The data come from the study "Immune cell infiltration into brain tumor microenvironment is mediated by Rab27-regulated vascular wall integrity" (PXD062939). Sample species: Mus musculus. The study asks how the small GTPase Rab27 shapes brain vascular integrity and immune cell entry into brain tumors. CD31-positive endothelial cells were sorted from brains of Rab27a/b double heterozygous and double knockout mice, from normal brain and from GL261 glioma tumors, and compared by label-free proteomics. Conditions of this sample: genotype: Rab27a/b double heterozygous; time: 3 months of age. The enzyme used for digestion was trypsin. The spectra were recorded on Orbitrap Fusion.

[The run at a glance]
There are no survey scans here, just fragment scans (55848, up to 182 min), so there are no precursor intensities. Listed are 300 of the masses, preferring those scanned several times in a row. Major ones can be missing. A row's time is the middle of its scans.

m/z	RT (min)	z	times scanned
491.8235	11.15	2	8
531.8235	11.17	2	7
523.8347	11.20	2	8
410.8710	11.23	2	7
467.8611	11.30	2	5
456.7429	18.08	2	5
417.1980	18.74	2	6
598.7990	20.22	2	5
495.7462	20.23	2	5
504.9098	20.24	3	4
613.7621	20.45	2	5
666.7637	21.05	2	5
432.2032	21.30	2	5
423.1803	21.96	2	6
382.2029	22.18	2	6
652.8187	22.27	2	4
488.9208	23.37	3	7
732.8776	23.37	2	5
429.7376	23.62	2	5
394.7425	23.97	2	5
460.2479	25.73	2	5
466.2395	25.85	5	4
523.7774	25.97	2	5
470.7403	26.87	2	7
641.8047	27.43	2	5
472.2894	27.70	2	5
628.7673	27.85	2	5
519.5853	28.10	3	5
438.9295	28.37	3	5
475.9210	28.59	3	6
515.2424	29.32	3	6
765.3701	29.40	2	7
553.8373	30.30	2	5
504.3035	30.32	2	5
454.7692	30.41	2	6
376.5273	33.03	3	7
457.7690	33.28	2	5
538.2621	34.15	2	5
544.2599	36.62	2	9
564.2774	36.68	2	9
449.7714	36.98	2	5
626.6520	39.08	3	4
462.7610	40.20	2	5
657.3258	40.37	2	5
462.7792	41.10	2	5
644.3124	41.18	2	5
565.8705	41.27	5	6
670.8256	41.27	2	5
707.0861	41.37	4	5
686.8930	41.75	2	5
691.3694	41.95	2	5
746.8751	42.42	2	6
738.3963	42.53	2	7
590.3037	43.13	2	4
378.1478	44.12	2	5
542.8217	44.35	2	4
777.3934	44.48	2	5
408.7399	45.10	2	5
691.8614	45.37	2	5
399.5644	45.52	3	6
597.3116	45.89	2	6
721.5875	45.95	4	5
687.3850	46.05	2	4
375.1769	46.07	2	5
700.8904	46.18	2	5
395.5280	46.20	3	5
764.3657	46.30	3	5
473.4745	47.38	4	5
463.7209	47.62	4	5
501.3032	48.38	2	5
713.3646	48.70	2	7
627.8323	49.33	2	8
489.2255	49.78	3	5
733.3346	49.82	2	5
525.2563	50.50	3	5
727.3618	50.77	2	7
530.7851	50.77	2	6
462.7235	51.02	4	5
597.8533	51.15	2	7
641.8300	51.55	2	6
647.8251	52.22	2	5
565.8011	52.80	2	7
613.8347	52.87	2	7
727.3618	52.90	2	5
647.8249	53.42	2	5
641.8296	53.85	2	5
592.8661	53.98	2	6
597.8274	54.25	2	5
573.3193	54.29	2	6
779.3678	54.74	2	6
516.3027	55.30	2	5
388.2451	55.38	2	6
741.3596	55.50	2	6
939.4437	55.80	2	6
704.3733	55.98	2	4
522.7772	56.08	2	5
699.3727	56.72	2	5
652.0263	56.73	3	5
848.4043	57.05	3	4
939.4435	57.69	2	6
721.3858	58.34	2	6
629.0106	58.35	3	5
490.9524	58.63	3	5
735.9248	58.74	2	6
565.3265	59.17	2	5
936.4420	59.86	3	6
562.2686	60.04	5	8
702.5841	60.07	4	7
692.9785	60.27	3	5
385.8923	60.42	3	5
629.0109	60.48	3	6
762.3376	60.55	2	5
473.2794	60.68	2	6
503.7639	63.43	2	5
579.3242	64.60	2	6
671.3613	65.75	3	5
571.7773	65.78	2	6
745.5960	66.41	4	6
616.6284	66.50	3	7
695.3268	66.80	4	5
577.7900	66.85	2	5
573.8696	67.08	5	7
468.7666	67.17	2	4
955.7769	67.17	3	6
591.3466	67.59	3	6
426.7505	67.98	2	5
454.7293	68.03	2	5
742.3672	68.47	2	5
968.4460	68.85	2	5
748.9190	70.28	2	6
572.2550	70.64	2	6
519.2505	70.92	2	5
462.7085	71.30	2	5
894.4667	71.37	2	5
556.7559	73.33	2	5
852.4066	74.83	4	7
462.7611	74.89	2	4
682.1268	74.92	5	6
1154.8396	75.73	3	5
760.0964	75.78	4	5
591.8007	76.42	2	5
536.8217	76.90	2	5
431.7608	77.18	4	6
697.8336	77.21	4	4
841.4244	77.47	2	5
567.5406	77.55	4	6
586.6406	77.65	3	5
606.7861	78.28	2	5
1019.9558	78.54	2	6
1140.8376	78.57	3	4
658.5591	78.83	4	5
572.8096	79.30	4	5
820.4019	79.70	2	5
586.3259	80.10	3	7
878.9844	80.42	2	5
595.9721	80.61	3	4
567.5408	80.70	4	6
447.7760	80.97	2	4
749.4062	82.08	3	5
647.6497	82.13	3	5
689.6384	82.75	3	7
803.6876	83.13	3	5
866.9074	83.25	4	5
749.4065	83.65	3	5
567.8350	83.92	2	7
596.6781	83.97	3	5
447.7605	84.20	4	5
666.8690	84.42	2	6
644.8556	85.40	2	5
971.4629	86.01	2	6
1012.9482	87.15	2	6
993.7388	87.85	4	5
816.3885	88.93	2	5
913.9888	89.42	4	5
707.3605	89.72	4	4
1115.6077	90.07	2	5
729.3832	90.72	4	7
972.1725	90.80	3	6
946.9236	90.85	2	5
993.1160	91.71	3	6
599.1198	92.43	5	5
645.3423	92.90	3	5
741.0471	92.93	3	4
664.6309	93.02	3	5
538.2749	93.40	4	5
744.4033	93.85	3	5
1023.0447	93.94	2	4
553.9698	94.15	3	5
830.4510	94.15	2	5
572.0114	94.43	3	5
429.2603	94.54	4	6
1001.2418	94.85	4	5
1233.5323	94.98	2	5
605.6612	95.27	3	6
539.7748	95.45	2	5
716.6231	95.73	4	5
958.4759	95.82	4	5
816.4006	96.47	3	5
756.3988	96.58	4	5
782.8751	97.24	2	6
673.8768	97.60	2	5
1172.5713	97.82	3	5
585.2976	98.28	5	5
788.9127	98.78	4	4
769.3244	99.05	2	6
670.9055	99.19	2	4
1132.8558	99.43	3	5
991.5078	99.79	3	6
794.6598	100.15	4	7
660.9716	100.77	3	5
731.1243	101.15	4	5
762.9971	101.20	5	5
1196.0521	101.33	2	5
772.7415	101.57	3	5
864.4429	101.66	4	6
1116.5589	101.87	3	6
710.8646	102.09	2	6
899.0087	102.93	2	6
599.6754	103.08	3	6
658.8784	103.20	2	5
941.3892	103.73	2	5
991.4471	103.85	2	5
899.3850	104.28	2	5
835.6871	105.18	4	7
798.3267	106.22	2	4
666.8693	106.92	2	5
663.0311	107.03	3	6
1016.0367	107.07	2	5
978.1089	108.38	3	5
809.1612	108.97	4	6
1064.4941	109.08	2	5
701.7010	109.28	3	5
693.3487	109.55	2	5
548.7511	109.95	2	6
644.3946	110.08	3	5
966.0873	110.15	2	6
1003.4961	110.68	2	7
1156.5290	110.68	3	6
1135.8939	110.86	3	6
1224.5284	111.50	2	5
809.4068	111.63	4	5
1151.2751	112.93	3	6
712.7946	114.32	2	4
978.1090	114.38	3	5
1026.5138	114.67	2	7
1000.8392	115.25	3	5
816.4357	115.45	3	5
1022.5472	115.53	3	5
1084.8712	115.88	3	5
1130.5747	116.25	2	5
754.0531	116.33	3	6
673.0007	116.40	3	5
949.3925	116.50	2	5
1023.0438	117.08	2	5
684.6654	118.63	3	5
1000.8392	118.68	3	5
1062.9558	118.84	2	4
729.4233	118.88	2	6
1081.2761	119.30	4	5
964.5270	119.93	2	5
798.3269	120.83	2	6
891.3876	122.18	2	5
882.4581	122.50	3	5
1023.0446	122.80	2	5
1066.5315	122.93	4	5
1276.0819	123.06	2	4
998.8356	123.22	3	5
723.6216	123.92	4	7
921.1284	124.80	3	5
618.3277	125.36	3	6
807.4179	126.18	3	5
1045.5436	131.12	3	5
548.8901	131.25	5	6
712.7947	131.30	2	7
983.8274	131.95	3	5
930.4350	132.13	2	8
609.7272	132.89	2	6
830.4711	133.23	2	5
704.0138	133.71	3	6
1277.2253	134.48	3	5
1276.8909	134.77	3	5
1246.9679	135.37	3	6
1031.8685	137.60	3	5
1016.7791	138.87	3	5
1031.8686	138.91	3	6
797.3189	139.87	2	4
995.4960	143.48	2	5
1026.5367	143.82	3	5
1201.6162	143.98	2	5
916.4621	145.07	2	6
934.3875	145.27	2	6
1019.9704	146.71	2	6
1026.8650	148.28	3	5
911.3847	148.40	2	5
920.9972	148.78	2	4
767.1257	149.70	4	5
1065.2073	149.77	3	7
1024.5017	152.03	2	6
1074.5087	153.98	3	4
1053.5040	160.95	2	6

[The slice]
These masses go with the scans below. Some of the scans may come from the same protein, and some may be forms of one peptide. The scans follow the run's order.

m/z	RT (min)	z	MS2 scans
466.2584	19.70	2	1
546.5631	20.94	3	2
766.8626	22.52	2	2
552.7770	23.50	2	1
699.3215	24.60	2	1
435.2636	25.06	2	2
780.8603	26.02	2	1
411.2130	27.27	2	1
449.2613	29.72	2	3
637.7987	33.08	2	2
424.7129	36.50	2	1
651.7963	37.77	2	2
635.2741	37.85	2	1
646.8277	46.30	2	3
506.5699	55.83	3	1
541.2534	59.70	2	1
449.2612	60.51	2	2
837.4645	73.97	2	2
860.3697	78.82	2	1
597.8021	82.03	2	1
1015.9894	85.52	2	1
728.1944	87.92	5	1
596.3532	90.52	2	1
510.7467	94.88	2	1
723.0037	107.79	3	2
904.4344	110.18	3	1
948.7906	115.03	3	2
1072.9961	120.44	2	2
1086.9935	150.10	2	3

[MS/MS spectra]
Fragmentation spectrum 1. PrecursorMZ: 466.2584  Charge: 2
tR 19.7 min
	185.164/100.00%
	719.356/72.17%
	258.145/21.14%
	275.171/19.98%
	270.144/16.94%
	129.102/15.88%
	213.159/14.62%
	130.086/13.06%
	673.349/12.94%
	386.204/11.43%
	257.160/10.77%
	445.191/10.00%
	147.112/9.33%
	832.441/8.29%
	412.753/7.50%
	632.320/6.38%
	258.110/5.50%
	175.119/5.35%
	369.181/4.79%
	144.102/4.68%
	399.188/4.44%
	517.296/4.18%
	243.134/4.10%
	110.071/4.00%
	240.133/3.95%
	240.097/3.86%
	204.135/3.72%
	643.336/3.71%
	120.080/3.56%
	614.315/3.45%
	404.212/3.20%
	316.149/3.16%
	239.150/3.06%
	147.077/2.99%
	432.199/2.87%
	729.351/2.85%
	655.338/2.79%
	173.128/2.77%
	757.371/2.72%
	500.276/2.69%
Candidate: VISS[+27.9949]IEQK 90%
Explained peaks: y1-H2O at 129.102; y1-NH3 at 130.086; y1 at 147.112; a2 at 185.164; b2 at 213.159; int. EQ-H2O at 240.097; int. IE at 243.134; y2-H2O at 257.160; int. EQ at 258.110; y2-NH3 at 258.145; y2 at 275.171; int. ISS[+27.9949] at 316.149; y3-H2O at 386.204; y3 at 404.212; int. SS[+27.9949]IE at 445.191; y4 at 517.296; y5-H2O at 614.315; y5 at 632.320; y6 at 719.356; y7 at 832.441

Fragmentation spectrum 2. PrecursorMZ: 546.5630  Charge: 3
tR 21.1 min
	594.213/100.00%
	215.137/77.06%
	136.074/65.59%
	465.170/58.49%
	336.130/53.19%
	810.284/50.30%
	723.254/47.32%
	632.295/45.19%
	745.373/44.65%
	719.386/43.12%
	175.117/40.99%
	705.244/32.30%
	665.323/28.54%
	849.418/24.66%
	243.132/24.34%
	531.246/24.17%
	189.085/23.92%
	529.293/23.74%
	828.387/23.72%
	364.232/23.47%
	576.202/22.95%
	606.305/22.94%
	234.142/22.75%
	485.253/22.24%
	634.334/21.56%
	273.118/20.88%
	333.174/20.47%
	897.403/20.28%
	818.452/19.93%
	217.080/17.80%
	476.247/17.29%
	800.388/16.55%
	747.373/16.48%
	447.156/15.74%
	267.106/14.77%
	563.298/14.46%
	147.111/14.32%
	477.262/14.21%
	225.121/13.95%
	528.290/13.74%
Candidate: IIHEDGYSEEEC[+58.0055]R 90%
Explained peaks: Y immonium at 136.074; y1 at 175.117; int. SE-CO at 189.085; int. SE at 217.080; int. HE at 267.106; y2 at 336.130; b3 at 364.232; y3-H2O at 447.156; y3 at 465.170; y4-H2O at 576.202; y4 at 594.213; b6 at 665.323; y5-H2O at 705.244; y5 at 723.254; a7 at 800.388; y6 at 810.284; b7 at 828.387; b8-H2O at 897.403

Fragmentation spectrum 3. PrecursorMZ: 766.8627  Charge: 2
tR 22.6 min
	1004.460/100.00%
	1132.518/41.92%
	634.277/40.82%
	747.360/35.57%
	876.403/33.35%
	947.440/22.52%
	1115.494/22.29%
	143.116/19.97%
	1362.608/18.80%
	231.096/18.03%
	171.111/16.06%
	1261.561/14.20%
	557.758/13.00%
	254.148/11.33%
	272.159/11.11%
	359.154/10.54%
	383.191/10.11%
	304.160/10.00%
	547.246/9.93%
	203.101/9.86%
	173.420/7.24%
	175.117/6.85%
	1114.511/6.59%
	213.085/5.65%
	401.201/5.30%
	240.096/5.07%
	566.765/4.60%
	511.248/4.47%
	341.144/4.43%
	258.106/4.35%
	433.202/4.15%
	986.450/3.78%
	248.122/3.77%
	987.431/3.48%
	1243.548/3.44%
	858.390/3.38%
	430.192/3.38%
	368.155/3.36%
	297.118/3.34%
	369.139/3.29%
Candidate: AVTEQGAELSNEER 99%
Explained peaks: a2 at 143.116; b2 at 171.111; y1 at 175.117; int. TE-CO at 203.101; int. TE-H2O at 213.085; int. TE at 231.096; int. EQ-H2O at 240.096; b3-H2O at 254.148; int. EQ at 258.106; b3 at 272.159; y2 at 304.160; int. TEQ-H2O at 341.144; int. TEQ at 359.154; b4-H2O at 383.191; b4 at 401.201; y7-NH3++ at 430.192; y3 at 433.202; b5-H2O at 511.248; y4 at 547.246; y10-H2O++ at 557.758; y10++ at 566.765; y5 at 634.277; y6 at 747.360; y7-H2O at 858.390; y7 at 876.403; y8 at 947.440; y9-H2O at 986.450; y9-NH3 at 987.431; y9 at 1004.460; y10-H2O at 1114.511; y10-NH3 at 1115.494; y10 at 1132.518; y11-H2O at 1243.548; y11 at 1261.561; y12 at 1362.608

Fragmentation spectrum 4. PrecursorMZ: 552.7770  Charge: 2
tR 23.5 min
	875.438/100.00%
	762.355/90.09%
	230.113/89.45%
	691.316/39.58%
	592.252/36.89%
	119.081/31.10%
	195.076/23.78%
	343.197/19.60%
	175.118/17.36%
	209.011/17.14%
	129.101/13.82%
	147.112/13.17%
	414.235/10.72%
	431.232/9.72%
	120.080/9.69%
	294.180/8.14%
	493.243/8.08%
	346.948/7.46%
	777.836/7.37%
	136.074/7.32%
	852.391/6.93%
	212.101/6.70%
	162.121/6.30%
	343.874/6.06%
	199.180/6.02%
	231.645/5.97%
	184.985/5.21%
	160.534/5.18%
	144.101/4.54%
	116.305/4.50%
Candidate: TQLAVC[+58.0055]QQR 90%
Explained peaks: y1 at 175.118; b2-H2O at 212.101; b2 at 230.113; b3 at 343.197; b4 at 414.235; y3 at 431.232; y4 at 592.252; y5 at 691.316; y6 at 762.355; y7 at 875.438

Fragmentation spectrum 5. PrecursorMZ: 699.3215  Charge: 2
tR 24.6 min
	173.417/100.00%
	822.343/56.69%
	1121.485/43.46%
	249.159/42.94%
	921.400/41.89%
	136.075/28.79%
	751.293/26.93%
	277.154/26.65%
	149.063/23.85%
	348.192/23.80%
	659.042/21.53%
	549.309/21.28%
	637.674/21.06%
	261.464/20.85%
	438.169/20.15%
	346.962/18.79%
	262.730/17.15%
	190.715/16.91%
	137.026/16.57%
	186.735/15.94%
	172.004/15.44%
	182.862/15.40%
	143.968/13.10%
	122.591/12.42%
Candidate: YLAEVAC[+58.0055]GDDRK 90%
Explained peaks: Y immonium at 136.075; a2 at 249.159; b2 at 277.154; b3 at 348.192; y6 at 751.293; y7 at 822.343; y8 at 921.400; y10 at 1121.485

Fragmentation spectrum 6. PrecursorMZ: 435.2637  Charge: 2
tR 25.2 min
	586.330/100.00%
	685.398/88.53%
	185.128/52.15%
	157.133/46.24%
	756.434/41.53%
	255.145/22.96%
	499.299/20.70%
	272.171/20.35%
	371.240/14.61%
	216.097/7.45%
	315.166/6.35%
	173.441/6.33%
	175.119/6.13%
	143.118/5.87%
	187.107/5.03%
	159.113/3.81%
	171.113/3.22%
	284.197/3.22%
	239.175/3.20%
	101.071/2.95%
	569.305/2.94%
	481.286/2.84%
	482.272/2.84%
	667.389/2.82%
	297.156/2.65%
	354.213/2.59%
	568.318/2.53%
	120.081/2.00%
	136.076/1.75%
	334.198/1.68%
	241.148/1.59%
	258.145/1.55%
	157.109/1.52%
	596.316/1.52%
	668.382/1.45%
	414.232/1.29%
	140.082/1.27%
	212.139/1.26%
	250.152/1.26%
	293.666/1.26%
Candidate: LAVSQVPR 99%
Explained peaks: Q immonium at 101.071; int. AV-CO at 143.118; y1-H2O at 157.109; a2 at 157.133; int. VS-CO at 159.113; int. AV at 171.113; y1 at 175.119; b2 at 185.128; int. VS at 187.107; int. SQ at 216.097; y4++ at 250.152; y2-NH3 at 255.145; int. AVS at 258.145; y2 at 272.171; b3 at 284.197; y5++ at 293.666; int. VSQ-H2O at 297.156; int. VSQ at 315.166; y6-H2O++ at 334.198; y3-NH3 at 354.213; y3 at 371.240; int. VSQV at 414.232; y4-H2O at 481.286; y4-NH3 at 482.272; y4 at 499.299; y5-H2O at 568.318; y5-NH3 at 569.305; y5 at 586.330; y6-H2O at 667.389; y6 at 685.398; y7 at 756.434

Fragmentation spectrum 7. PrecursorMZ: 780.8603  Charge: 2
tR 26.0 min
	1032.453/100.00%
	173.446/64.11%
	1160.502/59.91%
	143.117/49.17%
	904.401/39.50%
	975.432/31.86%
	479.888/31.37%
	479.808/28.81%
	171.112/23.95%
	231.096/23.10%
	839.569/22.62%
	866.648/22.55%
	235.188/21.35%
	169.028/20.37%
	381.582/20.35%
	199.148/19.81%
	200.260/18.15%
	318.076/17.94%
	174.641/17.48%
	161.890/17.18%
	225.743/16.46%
Candidate: AVTEQGAELS[+27.9949]NEER 35%
Explained peaks: a2 at 143.117; b2 at 171.112; int. TE at 231.096; y7 at 904.401; y8 at 975.432; y9 at 1032.453; y10 at 1160.502

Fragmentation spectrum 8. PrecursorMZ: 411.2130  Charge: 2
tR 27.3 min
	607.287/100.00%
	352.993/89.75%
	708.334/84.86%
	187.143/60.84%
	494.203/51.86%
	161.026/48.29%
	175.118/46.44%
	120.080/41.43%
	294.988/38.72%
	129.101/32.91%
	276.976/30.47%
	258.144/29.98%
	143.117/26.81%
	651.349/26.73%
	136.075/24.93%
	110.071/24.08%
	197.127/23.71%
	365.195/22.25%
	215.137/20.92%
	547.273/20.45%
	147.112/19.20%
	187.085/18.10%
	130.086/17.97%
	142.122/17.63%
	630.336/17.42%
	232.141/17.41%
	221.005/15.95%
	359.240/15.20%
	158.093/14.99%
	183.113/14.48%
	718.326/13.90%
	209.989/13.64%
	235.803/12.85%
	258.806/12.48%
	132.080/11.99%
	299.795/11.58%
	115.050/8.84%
Candidate: ITLTC[+58.0055]GR 90%
Explained peaks: y1-NH3 at 158.093; y1 at 175.118; a2 at 187.143; b2-H2O at 197.127; b2 at 215.137; y2 at 232.141; y4 at 494.203; y5 at 607.287; y6 at 708.334

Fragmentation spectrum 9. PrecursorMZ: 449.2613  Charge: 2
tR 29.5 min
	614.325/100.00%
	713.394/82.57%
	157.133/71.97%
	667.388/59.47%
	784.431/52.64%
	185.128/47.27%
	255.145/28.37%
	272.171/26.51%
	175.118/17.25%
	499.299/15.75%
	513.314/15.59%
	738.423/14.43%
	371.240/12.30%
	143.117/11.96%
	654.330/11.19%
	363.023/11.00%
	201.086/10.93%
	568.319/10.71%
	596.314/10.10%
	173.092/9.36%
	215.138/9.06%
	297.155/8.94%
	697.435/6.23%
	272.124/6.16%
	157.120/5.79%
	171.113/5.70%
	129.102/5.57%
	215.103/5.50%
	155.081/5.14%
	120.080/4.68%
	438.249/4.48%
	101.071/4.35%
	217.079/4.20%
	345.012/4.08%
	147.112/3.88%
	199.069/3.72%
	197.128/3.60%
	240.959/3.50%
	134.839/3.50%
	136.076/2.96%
Compared with scan 6, the neutral mass is about 28.00 Da heavier. Shared peaks include that scan's b2, y1, y2, y3 and y4. Moved by the same mass: scan 6's y5 to 614.325, y6 to 713.394, y7 to 784.431.
Candidate: LAVS[+27.9949]QVPR 90%
Explained peaks: Q immonium at 101.071; int. AV-CO at 143.117; a2 at 157.133; int. AV at 171.113; y1 at 175.118; b2 at 185.128; int. VP at 197.128; int. VS[+27.9949] at 215.103; y2-NH3 at 255.145; y2 at 272.171; y3 at 371.240; y4 at 499.299; y5-H2O at 596.314; y5 at 614.325; y6 at 713.394; y7 at 784.431

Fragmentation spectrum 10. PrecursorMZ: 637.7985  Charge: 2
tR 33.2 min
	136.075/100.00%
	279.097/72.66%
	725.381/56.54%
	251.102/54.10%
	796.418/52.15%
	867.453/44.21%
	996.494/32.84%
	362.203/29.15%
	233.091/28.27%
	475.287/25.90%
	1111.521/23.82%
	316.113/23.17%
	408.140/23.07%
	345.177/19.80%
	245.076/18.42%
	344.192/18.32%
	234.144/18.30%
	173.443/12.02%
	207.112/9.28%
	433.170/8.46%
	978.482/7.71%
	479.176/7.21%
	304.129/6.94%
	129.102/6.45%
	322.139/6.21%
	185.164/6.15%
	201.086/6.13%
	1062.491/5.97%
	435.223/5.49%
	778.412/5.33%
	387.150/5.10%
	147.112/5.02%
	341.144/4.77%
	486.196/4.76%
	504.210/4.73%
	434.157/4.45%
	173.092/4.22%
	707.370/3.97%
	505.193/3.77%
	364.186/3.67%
Candidate: YDEAASYIQSK 99%
Explained peaks: y1-H2O at 129.102; Y immonium at 136.075; y1 at 147.112; int. EA-CO at 173.092; int. EA at 201.086; y2 at 234.144; int. DE at 245.076; a2 at 251.102; b2 at 279.097; int. ASY-H2O at 304.129; int. DEA at 316.113; int. ASY at 322.139; y3-H2O at 344.192; y3-NH3 at 345.177; y3 at 362.203; int. SYI at 364.186; int. DEAA at 387.150; b3 at 408.140; int. ASYI at 435.223; y4 at 475.287; b4 at 479.176; y6-H2O at 707.370; y6 at 725.381; y7-H2O at 778.412; y7 at 796.418; y8 at 867.453; y9-H2O at 978.482; y9 at 996.494; y10 at 1111.521

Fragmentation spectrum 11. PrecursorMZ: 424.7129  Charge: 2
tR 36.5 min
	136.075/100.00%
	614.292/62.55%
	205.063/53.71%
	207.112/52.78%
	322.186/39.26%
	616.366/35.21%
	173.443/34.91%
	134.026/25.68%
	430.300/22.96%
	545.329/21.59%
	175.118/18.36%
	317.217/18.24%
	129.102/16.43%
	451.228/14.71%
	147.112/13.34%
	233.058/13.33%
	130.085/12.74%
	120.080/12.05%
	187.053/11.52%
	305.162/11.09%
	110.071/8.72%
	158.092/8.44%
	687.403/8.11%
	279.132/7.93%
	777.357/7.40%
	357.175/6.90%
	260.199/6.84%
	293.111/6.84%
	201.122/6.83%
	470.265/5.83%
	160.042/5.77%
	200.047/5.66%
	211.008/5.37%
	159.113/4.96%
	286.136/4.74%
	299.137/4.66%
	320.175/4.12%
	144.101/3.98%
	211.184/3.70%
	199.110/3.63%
Candidate: C[+58.0055]AADLGLK 90%
Explained peaks: y1-H2O at 129.102; y1-NH3 at 130.085; a1 at 134.026; y1 at 147.112; a2 at 205.063; b2 at 233.058; y2 at 260.199; y3 at 317.217; int. ADLG at 357.175; y4 at 430.300; y5 at 545.329; y6 at 616.366; y7 at 687.403

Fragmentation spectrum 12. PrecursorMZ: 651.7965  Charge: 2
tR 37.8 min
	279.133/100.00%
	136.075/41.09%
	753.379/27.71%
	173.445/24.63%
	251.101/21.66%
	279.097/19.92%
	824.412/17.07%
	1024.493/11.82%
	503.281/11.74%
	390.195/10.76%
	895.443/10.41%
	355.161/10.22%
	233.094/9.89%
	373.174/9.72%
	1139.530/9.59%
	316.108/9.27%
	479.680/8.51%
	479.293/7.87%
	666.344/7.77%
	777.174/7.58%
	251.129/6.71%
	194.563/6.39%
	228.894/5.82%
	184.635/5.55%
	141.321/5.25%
Against scan 10, this peptide measures about 28.00 Da heavier. The peaks in common include that scan's b2. Moved by the same mass: scan 10's y3 to 390.195, y4 to 503.281, y6 to 753.379, y7 to 824.412, y8 to 895.443.
Candidate: YDEAASYIQS[+27.9949]K 90%
Explained peaks: Y immonium at 136.075; a2 at 251.101; b2 at 279.097; y3-NH3 at 373.174; y3 at 390.195; y4 at 503.281; y5 at 666.344; y6 at 753.379; y7 at 824.412; y8 at 895.443; y9 at 1024.493; y10 at 1139.530

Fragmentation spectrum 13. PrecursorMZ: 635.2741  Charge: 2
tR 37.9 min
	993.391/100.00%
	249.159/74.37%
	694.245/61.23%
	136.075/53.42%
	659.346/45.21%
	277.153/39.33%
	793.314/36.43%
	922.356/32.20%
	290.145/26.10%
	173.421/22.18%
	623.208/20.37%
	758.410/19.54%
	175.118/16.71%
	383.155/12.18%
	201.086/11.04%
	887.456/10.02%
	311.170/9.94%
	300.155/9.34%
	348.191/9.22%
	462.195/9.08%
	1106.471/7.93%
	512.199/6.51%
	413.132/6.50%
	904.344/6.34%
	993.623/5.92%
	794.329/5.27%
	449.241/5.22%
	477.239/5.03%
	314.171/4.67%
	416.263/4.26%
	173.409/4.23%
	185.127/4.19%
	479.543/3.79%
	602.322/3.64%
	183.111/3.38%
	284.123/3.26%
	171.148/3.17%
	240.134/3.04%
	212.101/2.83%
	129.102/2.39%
Against scan 5, this peptide measures about 128.09 Da lighter. Shared peaks include scan 5's b2 and b3. Shifted by that mass: that scan's y6 to 623.208 (y5 here), y7 to 694.245 (y6 here), y8 to 793.314 (y7 here), y10 to 993.391 (y9 here).
Candidate: YLAEVAC[+58.0055]GDDR 90%
Explained peaks: Y immonium at 136.075; y1 at 175.118; int. LA at 185.127; int. AE at 201.086; a2 at 249.159; b2 at 277.153; y2 at 290.145; int. AEV at 300.155; int. LAE at 314.171; b3 at 348.191; a4 at 449.241; y4 at 462.195; b4 at 477.239; y5 at 623.208; y6 at 694.245; y7 at 793.314; y8-H2O at 904.344; y8 at 922.356; y9 at 993.391; y10 at 1106.471

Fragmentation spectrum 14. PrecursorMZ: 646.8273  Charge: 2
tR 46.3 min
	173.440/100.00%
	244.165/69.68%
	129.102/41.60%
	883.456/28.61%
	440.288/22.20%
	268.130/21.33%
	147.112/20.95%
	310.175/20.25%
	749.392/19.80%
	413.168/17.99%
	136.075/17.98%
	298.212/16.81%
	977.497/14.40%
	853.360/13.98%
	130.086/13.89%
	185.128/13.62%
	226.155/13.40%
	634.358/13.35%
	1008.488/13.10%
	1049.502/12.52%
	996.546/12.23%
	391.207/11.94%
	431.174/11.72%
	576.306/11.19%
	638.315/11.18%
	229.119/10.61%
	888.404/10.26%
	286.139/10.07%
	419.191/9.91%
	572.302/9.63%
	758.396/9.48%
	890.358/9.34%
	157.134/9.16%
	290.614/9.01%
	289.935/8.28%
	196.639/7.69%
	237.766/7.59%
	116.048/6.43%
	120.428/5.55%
Candidate: [+27.9949]-ISSDLDGHPVPK 80% / IS[+27.9949]SDLDGHPVPK 5%
Explained peaks for the leading candidate: y1-H2O at 129.102; y1-NH3 at 130.086; y1 at 147.112; y2-H2O at 226.155; b2 at 229.119; y2 at 244.165; int. LDG at 286.139; int. GHPV at 391.207; b4-H2O at 413.168; b4 at 431.174; y4 at 440.288; y6 at 634.358; parent-NH3++ at 638.315; y7 at 749.392; b8 at 853.360; y9 at 977.497; b10 at 1049.502

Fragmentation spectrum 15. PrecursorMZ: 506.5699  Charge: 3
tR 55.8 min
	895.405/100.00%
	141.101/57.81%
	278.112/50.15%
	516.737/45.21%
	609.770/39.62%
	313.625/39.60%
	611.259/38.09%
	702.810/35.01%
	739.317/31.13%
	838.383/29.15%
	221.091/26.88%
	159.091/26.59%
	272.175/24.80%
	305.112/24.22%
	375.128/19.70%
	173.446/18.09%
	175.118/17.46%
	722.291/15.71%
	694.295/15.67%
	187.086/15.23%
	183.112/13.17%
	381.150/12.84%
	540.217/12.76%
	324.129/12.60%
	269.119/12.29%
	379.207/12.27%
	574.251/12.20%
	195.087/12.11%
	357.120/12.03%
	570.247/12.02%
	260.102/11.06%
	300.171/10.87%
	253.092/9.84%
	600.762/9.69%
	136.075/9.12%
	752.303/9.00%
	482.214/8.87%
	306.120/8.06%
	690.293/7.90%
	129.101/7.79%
Candidate: LWADHGVQAC[+58.0055]FGR 90%
Explained peaks: W immonium at 159.091; y1 at 175.118; int. HG at 195.087; int. DH at 253.092; a2 at 272.175; b2 at 300.171; int. ADH at 324.129; y3 at 379.207; int. ADHG at 381.150; y9++ at 516.737; y4 at 540.217; b10++ at 570.247; y10++ at 574.251; y11-H2O++ at 600.762; y11++ at 609.770; y5 at 611.259; y12-NH3++ at 694.295; y12++ at 702.810; y6-NH3 at 722.291; y6 at 739.317; y7 at 838.383; y8 at 895.405

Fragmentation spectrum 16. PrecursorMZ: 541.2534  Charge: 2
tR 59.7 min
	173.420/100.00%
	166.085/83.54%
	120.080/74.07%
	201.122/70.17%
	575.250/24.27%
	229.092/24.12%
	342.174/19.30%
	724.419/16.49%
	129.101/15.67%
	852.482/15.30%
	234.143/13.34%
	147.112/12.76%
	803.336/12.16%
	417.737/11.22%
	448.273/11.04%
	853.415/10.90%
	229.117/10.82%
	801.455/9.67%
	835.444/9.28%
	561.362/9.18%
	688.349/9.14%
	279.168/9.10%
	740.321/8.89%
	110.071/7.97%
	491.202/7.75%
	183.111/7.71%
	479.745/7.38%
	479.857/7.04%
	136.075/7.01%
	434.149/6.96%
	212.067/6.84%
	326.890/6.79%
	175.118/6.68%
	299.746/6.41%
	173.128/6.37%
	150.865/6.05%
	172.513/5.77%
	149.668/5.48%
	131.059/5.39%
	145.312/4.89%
Candidate: NNLKDC[+58.0055]GLF 90%
Explained peaks: F immonium at 120.080; y1 at 166.085; b2-NH3 at 212.067; b2 at 229.092; y2 at 279.168; b3 at 342.174; y6 at 740.321; b7 at 803.336; y7 at 853.415

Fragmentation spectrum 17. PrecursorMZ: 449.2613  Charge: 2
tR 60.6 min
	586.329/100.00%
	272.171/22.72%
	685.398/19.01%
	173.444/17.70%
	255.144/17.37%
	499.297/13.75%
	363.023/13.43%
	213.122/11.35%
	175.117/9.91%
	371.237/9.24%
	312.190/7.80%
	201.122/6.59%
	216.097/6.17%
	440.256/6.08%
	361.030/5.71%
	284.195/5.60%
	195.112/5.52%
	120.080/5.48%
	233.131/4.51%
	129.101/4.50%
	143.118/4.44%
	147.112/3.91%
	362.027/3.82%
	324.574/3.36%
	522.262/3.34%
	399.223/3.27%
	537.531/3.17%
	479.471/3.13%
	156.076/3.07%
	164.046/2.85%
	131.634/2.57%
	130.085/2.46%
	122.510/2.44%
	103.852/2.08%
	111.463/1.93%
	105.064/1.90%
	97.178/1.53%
Same precursor as scan 9, but 31 min later. A modification may sit on another residue here, which would move the fragments between the two sites. Recurring here: that scan's y1, y2, y3 and y4.
Candidate: [+27.9949]-LAVSQVPR 90%
Explained peaks: y1 at 175.117; b2-H2O at 195.112; b2 at 213.122; int. SQ at 216.097; y2-NH3 at 255.144; y2 at 272.171; a3 at 284.195; b3 at 312.190; y3 at 371.237; b4 at 399.223; parent-H2O++ at 440.256; y4 at 499.297; y5 at 586.329; y6 at 685.398

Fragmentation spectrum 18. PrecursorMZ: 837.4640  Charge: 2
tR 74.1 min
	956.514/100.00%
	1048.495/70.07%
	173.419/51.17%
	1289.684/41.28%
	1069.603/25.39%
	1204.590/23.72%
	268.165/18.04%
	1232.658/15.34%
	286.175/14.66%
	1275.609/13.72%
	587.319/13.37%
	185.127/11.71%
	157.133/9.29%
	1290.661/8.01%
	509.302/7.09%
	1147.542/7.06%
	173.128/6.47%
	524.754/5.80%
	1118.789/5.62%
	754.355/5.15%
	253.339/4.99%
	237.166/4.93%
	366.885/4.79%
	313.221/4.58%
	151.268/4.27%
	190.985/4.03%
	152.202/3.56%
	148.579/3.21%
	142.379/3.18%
Candidate: IATVGYLPTQQDVLR 90%
Explained peaks: a2 at 157.133; b2 at 185.127; b3-H2O at 268.165; b3 at 286.175; b6-H2O at 587.319; y8 at 956.514; y9 at 1069.603; y10 at 1232.658; y11 at 1289.684

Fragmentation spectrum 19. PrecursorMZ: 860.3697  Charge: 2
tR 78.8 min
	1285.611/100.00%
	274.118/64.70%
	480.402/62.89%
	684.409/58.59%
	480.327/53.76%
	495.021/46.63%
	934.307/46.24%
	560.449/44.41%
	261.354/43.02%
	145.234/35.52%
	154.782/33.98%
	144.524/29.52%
Candidate: SWC[+58.0055]PDC[+58.0055]VEAEPVIR 60%
Explained peaks: b2 at 274.118; y6 at 684.409; y11 at 1285.611

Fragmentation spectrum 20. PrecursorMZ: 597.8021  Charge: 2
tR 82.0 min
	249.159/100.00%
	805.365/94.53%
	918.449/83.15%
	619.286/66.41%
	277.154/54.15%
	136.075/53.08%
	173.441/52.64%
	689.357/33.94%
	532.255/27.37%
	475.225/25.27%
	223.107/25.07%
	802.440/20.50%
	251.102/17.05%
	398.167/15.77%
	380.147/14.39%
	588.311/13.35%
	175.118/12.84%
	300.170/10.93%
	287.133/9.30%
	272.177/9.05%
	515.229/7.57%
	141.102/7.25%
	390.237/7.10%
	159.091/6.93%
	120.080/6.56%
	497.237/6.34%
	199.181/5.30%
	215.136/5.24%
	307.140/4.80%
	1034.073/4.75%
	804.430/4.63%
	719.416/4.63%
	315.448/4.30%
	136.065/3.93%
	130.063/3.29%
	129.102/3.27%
Candidate: YIIWSPVC[+58.0055]R 90%
Explained peaks: Y immonium at 136.075; W immonium at 159.091; y1 at 175.118; a2 at 249.159; int. IW-CO at 272.177; b2 at 277.154; int. IW at 300.170; b3 at 390.237; y4-NH3 at 515.229; y4 at 532.255; y5 at 619.286; y6 at 805.365; y7 at 918.449

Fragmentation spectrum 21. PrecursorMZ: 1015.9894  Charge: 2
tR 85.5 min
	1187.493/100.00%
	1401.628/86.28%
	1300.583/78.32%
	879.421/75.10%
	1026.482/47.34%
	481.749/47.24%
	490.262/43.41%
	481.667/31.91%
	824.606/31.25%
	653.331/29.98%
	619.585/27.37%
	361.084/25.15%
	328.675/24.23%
Candidate: ITQSSLTIC[+58.0055]FPEYTGANK 90%
Explained peaks: y5 at 490.262; y6 at 653.331; y8 at 879.421; y9 at 1026.482; y10 at 1187.493; y11 at 1300.583; y12 at 1401.628

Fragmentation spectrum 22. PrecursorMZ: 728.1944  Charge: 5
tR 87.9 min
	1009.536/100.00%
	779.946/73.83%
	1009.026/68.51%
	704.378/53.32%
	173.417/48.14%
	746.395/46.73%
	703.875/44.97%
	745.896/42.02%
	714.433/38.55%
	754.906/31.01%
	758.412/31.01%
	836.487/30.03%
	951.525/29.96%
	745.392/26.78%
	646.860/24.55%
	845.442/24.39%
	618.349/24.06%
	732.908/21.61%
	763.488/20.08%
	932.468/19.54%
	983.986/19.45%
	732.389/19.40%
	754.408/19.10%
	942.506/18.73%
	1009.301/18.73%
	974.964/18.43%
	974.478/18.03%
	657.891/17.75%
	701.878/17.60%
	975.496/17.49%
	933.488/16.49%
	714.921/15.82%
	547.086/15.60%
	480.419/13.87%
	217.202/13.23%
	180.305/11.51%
Candidate: not identified

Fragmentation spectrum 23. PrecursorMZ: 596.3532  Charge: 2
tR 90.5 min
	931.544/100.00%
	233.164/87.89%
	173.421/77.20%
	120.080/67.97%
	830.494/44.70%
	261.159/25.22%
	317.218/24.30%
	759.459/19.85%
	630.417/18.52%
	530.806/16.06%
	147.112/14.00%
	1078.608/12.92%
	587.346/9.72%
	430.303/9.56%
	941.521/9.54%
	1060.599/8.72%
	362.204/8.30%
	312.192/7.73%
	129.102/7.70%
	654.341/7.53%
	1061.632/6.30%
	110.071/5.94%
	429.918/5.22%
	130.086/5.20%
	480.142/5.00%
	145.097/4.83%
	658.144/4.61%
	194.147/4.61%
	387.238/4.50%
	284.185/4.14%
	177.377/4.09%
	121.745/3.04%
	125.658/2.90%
Candidate: LFTAESLIGLK 99%
Explained peaks: F immonium at 120.080; y1-H2O at 129.102; y1-NH3 at 130.086; y1 at 147.112; a2 at 233.164; b2 at 261.159; y3 at 317.218; b3 at 362.204; y4 at 430.303; y10-H2O++ at 530.806; parent-H2O++ at 587.346; y6 at 630.417; y7 at 759.459; y8 at 830.494; y9 at 931.544; y10-H2O at 1060.599; y10 at 1078.608

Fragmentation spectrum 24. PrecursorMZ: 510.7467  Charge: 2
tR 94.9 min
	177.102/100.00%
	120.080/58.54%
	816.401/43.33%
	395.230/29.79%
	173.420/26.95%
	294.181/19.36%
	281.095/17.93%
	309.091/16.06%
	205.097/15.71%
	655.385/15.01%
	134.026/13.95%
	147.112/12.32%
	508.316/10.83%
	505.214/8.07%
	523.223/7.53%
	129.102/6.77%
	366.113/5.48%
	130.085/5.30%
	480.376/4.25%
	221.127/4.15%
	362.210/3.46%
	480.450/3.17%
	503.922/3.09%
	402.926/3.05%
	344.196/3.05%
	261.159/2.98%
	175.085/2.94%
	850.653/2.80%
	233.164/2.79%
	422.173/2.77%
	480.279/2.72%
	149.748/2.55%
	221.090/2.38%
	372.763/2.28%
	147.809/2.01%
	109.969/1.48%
Candidate: GFC[+58.0055]FITFK 90%
Explained peaks: F immonium at 120.080; y1-H2O at 129.102; y1-NH3 at 130.085; y1 at 147.112; a2 at 177.102; b2 at 205.097; int. FI-CO at 233.164; int. FI at 261.159; int. FC[+58.0055]-CO at 281.095; y2 at 294.181; int. FC[+58.0055] at 309.091; int. FIT-H2O at 344.196; int. FIT at 362.210; b3 at 366.113; y3 at 395.230; int. C[+58.0055]FI at 422.173; y4 at 508.316; int. C[+58.0055]FIT at 523.223; y5 at 655.385; y6 at 816.401

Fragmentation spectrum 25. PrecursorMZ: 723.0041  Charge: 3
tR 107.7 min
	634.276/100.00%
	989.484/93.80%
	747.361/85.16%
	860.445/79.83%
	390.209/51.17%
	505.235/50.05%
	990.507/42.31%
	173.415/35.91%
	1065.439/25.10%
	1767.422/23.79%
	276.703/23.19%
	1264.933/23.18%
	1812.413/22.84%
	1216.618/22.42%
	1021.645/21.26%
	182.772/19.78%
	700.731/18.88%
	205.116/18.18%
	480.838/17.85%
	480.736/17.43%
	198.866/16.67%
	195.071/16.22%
Candidate: ASDGFC[+58.0055]IAQNIELIEDSQR 90%
Explained peaks: y3 at 390.209; y4 at 505.235; y5 at 634.276; y6 at 747.361; y7 at 860.445; y8 at 989.484; b10 at 1065.439; y10 at 1216.618

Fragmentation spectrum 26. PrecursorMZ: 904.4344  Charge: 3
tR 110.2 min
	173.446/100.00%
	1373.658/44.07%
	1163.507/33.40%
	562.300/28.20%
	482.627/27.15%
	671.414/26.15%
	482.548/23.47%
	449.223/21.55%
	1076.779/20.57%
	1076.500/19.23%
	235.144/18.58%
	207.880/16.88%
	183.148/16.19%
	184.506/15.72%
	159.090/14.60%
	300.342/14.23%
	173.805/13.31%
Candidate: YVWLVYEQEQPLSC[+58.0055]DEPILSNK 90%
Explained peaks: W immonium at 159.090; a2 at 235.144; b3 at 449.223; b4 at 562.300; y6 at 671.414; y9 at 1076.500; y10 at 1163.507; y12 at 1373.658

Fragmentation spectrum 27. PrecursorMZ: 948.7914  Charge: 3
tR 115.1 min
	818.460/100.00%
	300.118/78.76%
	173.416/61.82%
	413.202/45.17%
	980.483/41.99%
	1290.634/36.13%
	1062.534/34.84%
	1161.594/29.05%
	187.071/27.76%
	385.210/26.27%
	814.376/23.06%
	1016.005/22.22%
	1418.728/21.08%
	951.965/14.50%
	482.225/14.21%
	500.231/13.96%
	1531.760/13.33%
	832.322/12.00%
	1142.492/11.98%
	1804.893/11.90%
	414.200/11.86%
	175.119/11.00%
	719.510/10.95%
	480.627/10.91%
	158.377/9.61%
Candidate: [+42.0106]-AADISQWAGPLC[+58.0055]LQEVDEPPQHALR 90%
Explained peaks: y1 at 175.119; int. AD at 187.071; b3 at 300.118; a4 at 385.210; b4 at 413.202; b5-H2O at 482.225; b5 at 500.231; b7 at 814.376; y7 at 818.460; y16++ at 951.965; y17++ at 980.483; y18++ at 1016.005; y9 at 1062.534; y10 at 1161.594; y11 at 1290.634; y12 at 1418.728; y13 at 1531.760

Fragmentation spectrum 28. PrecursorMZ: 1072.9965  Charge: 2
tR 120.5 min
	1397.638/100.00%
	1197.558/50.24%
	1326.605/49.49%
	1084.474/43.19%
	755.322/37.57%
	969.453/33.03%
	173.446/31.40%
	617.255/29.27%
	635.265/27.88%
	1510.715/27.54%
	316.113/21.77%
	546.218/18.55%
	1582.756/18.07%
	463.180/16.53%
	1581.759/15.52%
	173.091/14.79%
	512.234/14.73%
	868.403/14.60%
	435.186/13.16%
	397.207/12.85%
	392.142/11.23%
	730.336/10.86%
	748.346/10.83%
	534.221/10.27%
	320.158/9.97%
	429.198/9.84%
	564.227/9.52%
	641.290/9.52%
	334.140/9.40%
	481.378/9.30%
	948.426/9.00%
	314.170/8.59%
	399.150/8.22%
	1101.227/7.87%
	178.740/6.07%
Candidate: TAFDEAIAELDTLNEDSYK 99%
Explained peaks: b2 at 173.091; int. EAI at 314.170; int. DEA at 316.113; b3 at 320.158; int. AFD at 334.140; int. FDE at 392.142; y3 at 397.207; int. DEAI at 429.198; b4 at 435.186; int. AFDE at 463.180; y4 at 512.234; b5-H2O at 546.218; b5 at 564.227; b6-H2O at 617.255; b6 at 635.265; b7-H2O at 730.336; b7 at 748.346; y6 at 755.322; y7 at 868.403; b9 at 948.426; y8 at 969.453; y9 at 1084.474; y10 at 1197.558; y11 at 1326.605; y12 at 1397.638; y13 at 1510.715; y14 at 1581.759; y14 iso1 at 1582.756

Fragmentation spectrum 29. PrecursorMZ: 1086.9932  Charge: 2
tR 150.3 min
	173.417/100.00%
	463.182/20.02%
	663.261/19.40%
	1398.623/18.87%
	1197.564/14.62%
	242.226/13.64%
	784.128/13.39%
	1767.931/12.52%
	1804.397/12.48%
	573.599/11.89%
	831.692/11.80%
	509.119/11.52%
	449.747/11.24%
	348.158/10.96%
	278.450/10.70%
Candidate: [+27.9949]-TAFDEAIAELDTLNEDSYK 40%
Explained peaks: b3 at 348.158; b4 at 463.182; b6 at 663.261; y10 at 1197.564

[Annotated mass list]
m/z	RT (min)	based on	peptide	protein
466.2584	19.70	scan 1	VISS[+27.9949]IEQK	Ywhaq (or a close relative)
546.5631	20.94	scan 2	IIHEDGYSEEEC[+58.0055]R	Gnai2
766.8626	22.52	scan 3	AVTEQGAELSNEER	Ywhaq
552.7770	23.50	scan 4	TQLAVC[+58.0055]QQR	Fkbp4
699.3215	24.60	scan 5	YLAEVAC[+58.0055]GDDRK	Ywhaq
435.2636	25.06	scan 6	LAVSQVPR	Tkt
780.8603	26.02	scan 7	AVTEQGAELS[+27.9949]NEER (only a guess)	Ywhaq, if the peptide is right
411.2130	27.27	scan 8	ITLTC[+58.0055]GR	Arcn1
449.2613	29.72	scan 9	LAVS[+27.9949]QVPR	Tkt
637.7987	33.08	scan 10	YDEAASYIQSK	Gnai2
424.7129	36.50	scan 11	C[+58.0055]AADLGLK	Hint1
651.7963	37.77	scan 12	YDEAASYIQS[+27.9949]K	Gnai2
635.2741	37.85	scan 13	YLAEVAC[+58.0055]GDDR	Ywhaq
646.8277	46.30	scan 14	[+27.9949]-ISSDLDGHPVPK (site uncertain)	Tkt
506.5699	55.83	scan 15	LWADHGVQAC[+58.0055]FGR	Gnai2
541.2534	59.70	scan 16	NNLKDC[+58.0055]GLF	Gnai2 (or a close relative)
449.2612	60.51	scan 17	[+27.9949]-LAVSQVPR	Tkt
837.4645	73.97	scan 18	IATVGYLPTQQDVLR	Gna11
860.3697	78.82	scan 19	SWC[+58.0055]PDC[+58.0055]VEAEPVIR (uncertain)	Txndc17, if the peptide is right
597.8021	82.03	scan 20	YIIWSPVC[+58.0055]R	Gpx1
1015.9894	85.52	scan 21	ITQSSLTIC[+58.0055]FPEYTGANK	Gnai2
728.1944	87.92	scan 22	unknown	-
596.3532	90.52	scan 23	LFTAESLIGLK	Arcn1
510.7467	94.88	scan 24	GFC[+58.0055]FITFK	Hnrnpd
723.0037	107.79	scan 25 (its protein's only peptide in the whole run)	ASDGFC[+58.0055]IAQNIELIEDSQR	Ly6c1 (or a close relative) (rests on one peptide)
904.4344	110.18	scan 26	YVWLVYEQEQPLSC[+58.0055]DEPILSNK	Pebp1
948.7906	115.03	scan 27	[+42.0106]-AADISQWAGPLC[+58.0055]LQEVDEPPQHALR	Pebp1
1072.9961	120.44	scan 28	TAFDEAIAELDTLNEDSYK	Ywhaq
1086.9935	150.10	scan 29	[+27.9949]-TAFDEAIAELDTLNEDSYK (only a guess)	Ywhaq, if the peptide is right

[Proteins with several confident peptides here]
- Scans 1, 3, 5, 13 and 28: 5 peptides of 14-3-3 protein theta (Ywhaq, P68254). These scans cover residues 28-41, 61-68, 128-139 and 194-212 of its 245 residues. 1 of the peptides could also come from a close relative. Scans 7 and 29 may belong here too.
- Scans 2, 10, 12, 15, 16 and 21: 5 peptides of Guanine nucleotide-binding protein G(i) subunit alpha-2 (Gnai2, P08752). These scans cover residues 55-67, 131-143, 279-307 and 347-355 of its 355 residues. 1 of the peptides could also come from a close relative.
- Scans 6, 9, 14 and 17: 2 peptides of Transketolase (Tkt, P40142). These scans cover residues 103-114 and 587-594 of its 623 residues.
- Scans 8 and 23: 2 peptides of Coatomer subunit delta (Arcn1, Q5XJY5). These scans cover residues 282-288 and 337-347 of its 511 residues.
- Scans 26 and 27: 2 peptides of Phosphatidylethanolamine-binding protein 1 (Pebp1, P70296). These scans cover residues 2-26 and 120-141 of its 187 residues.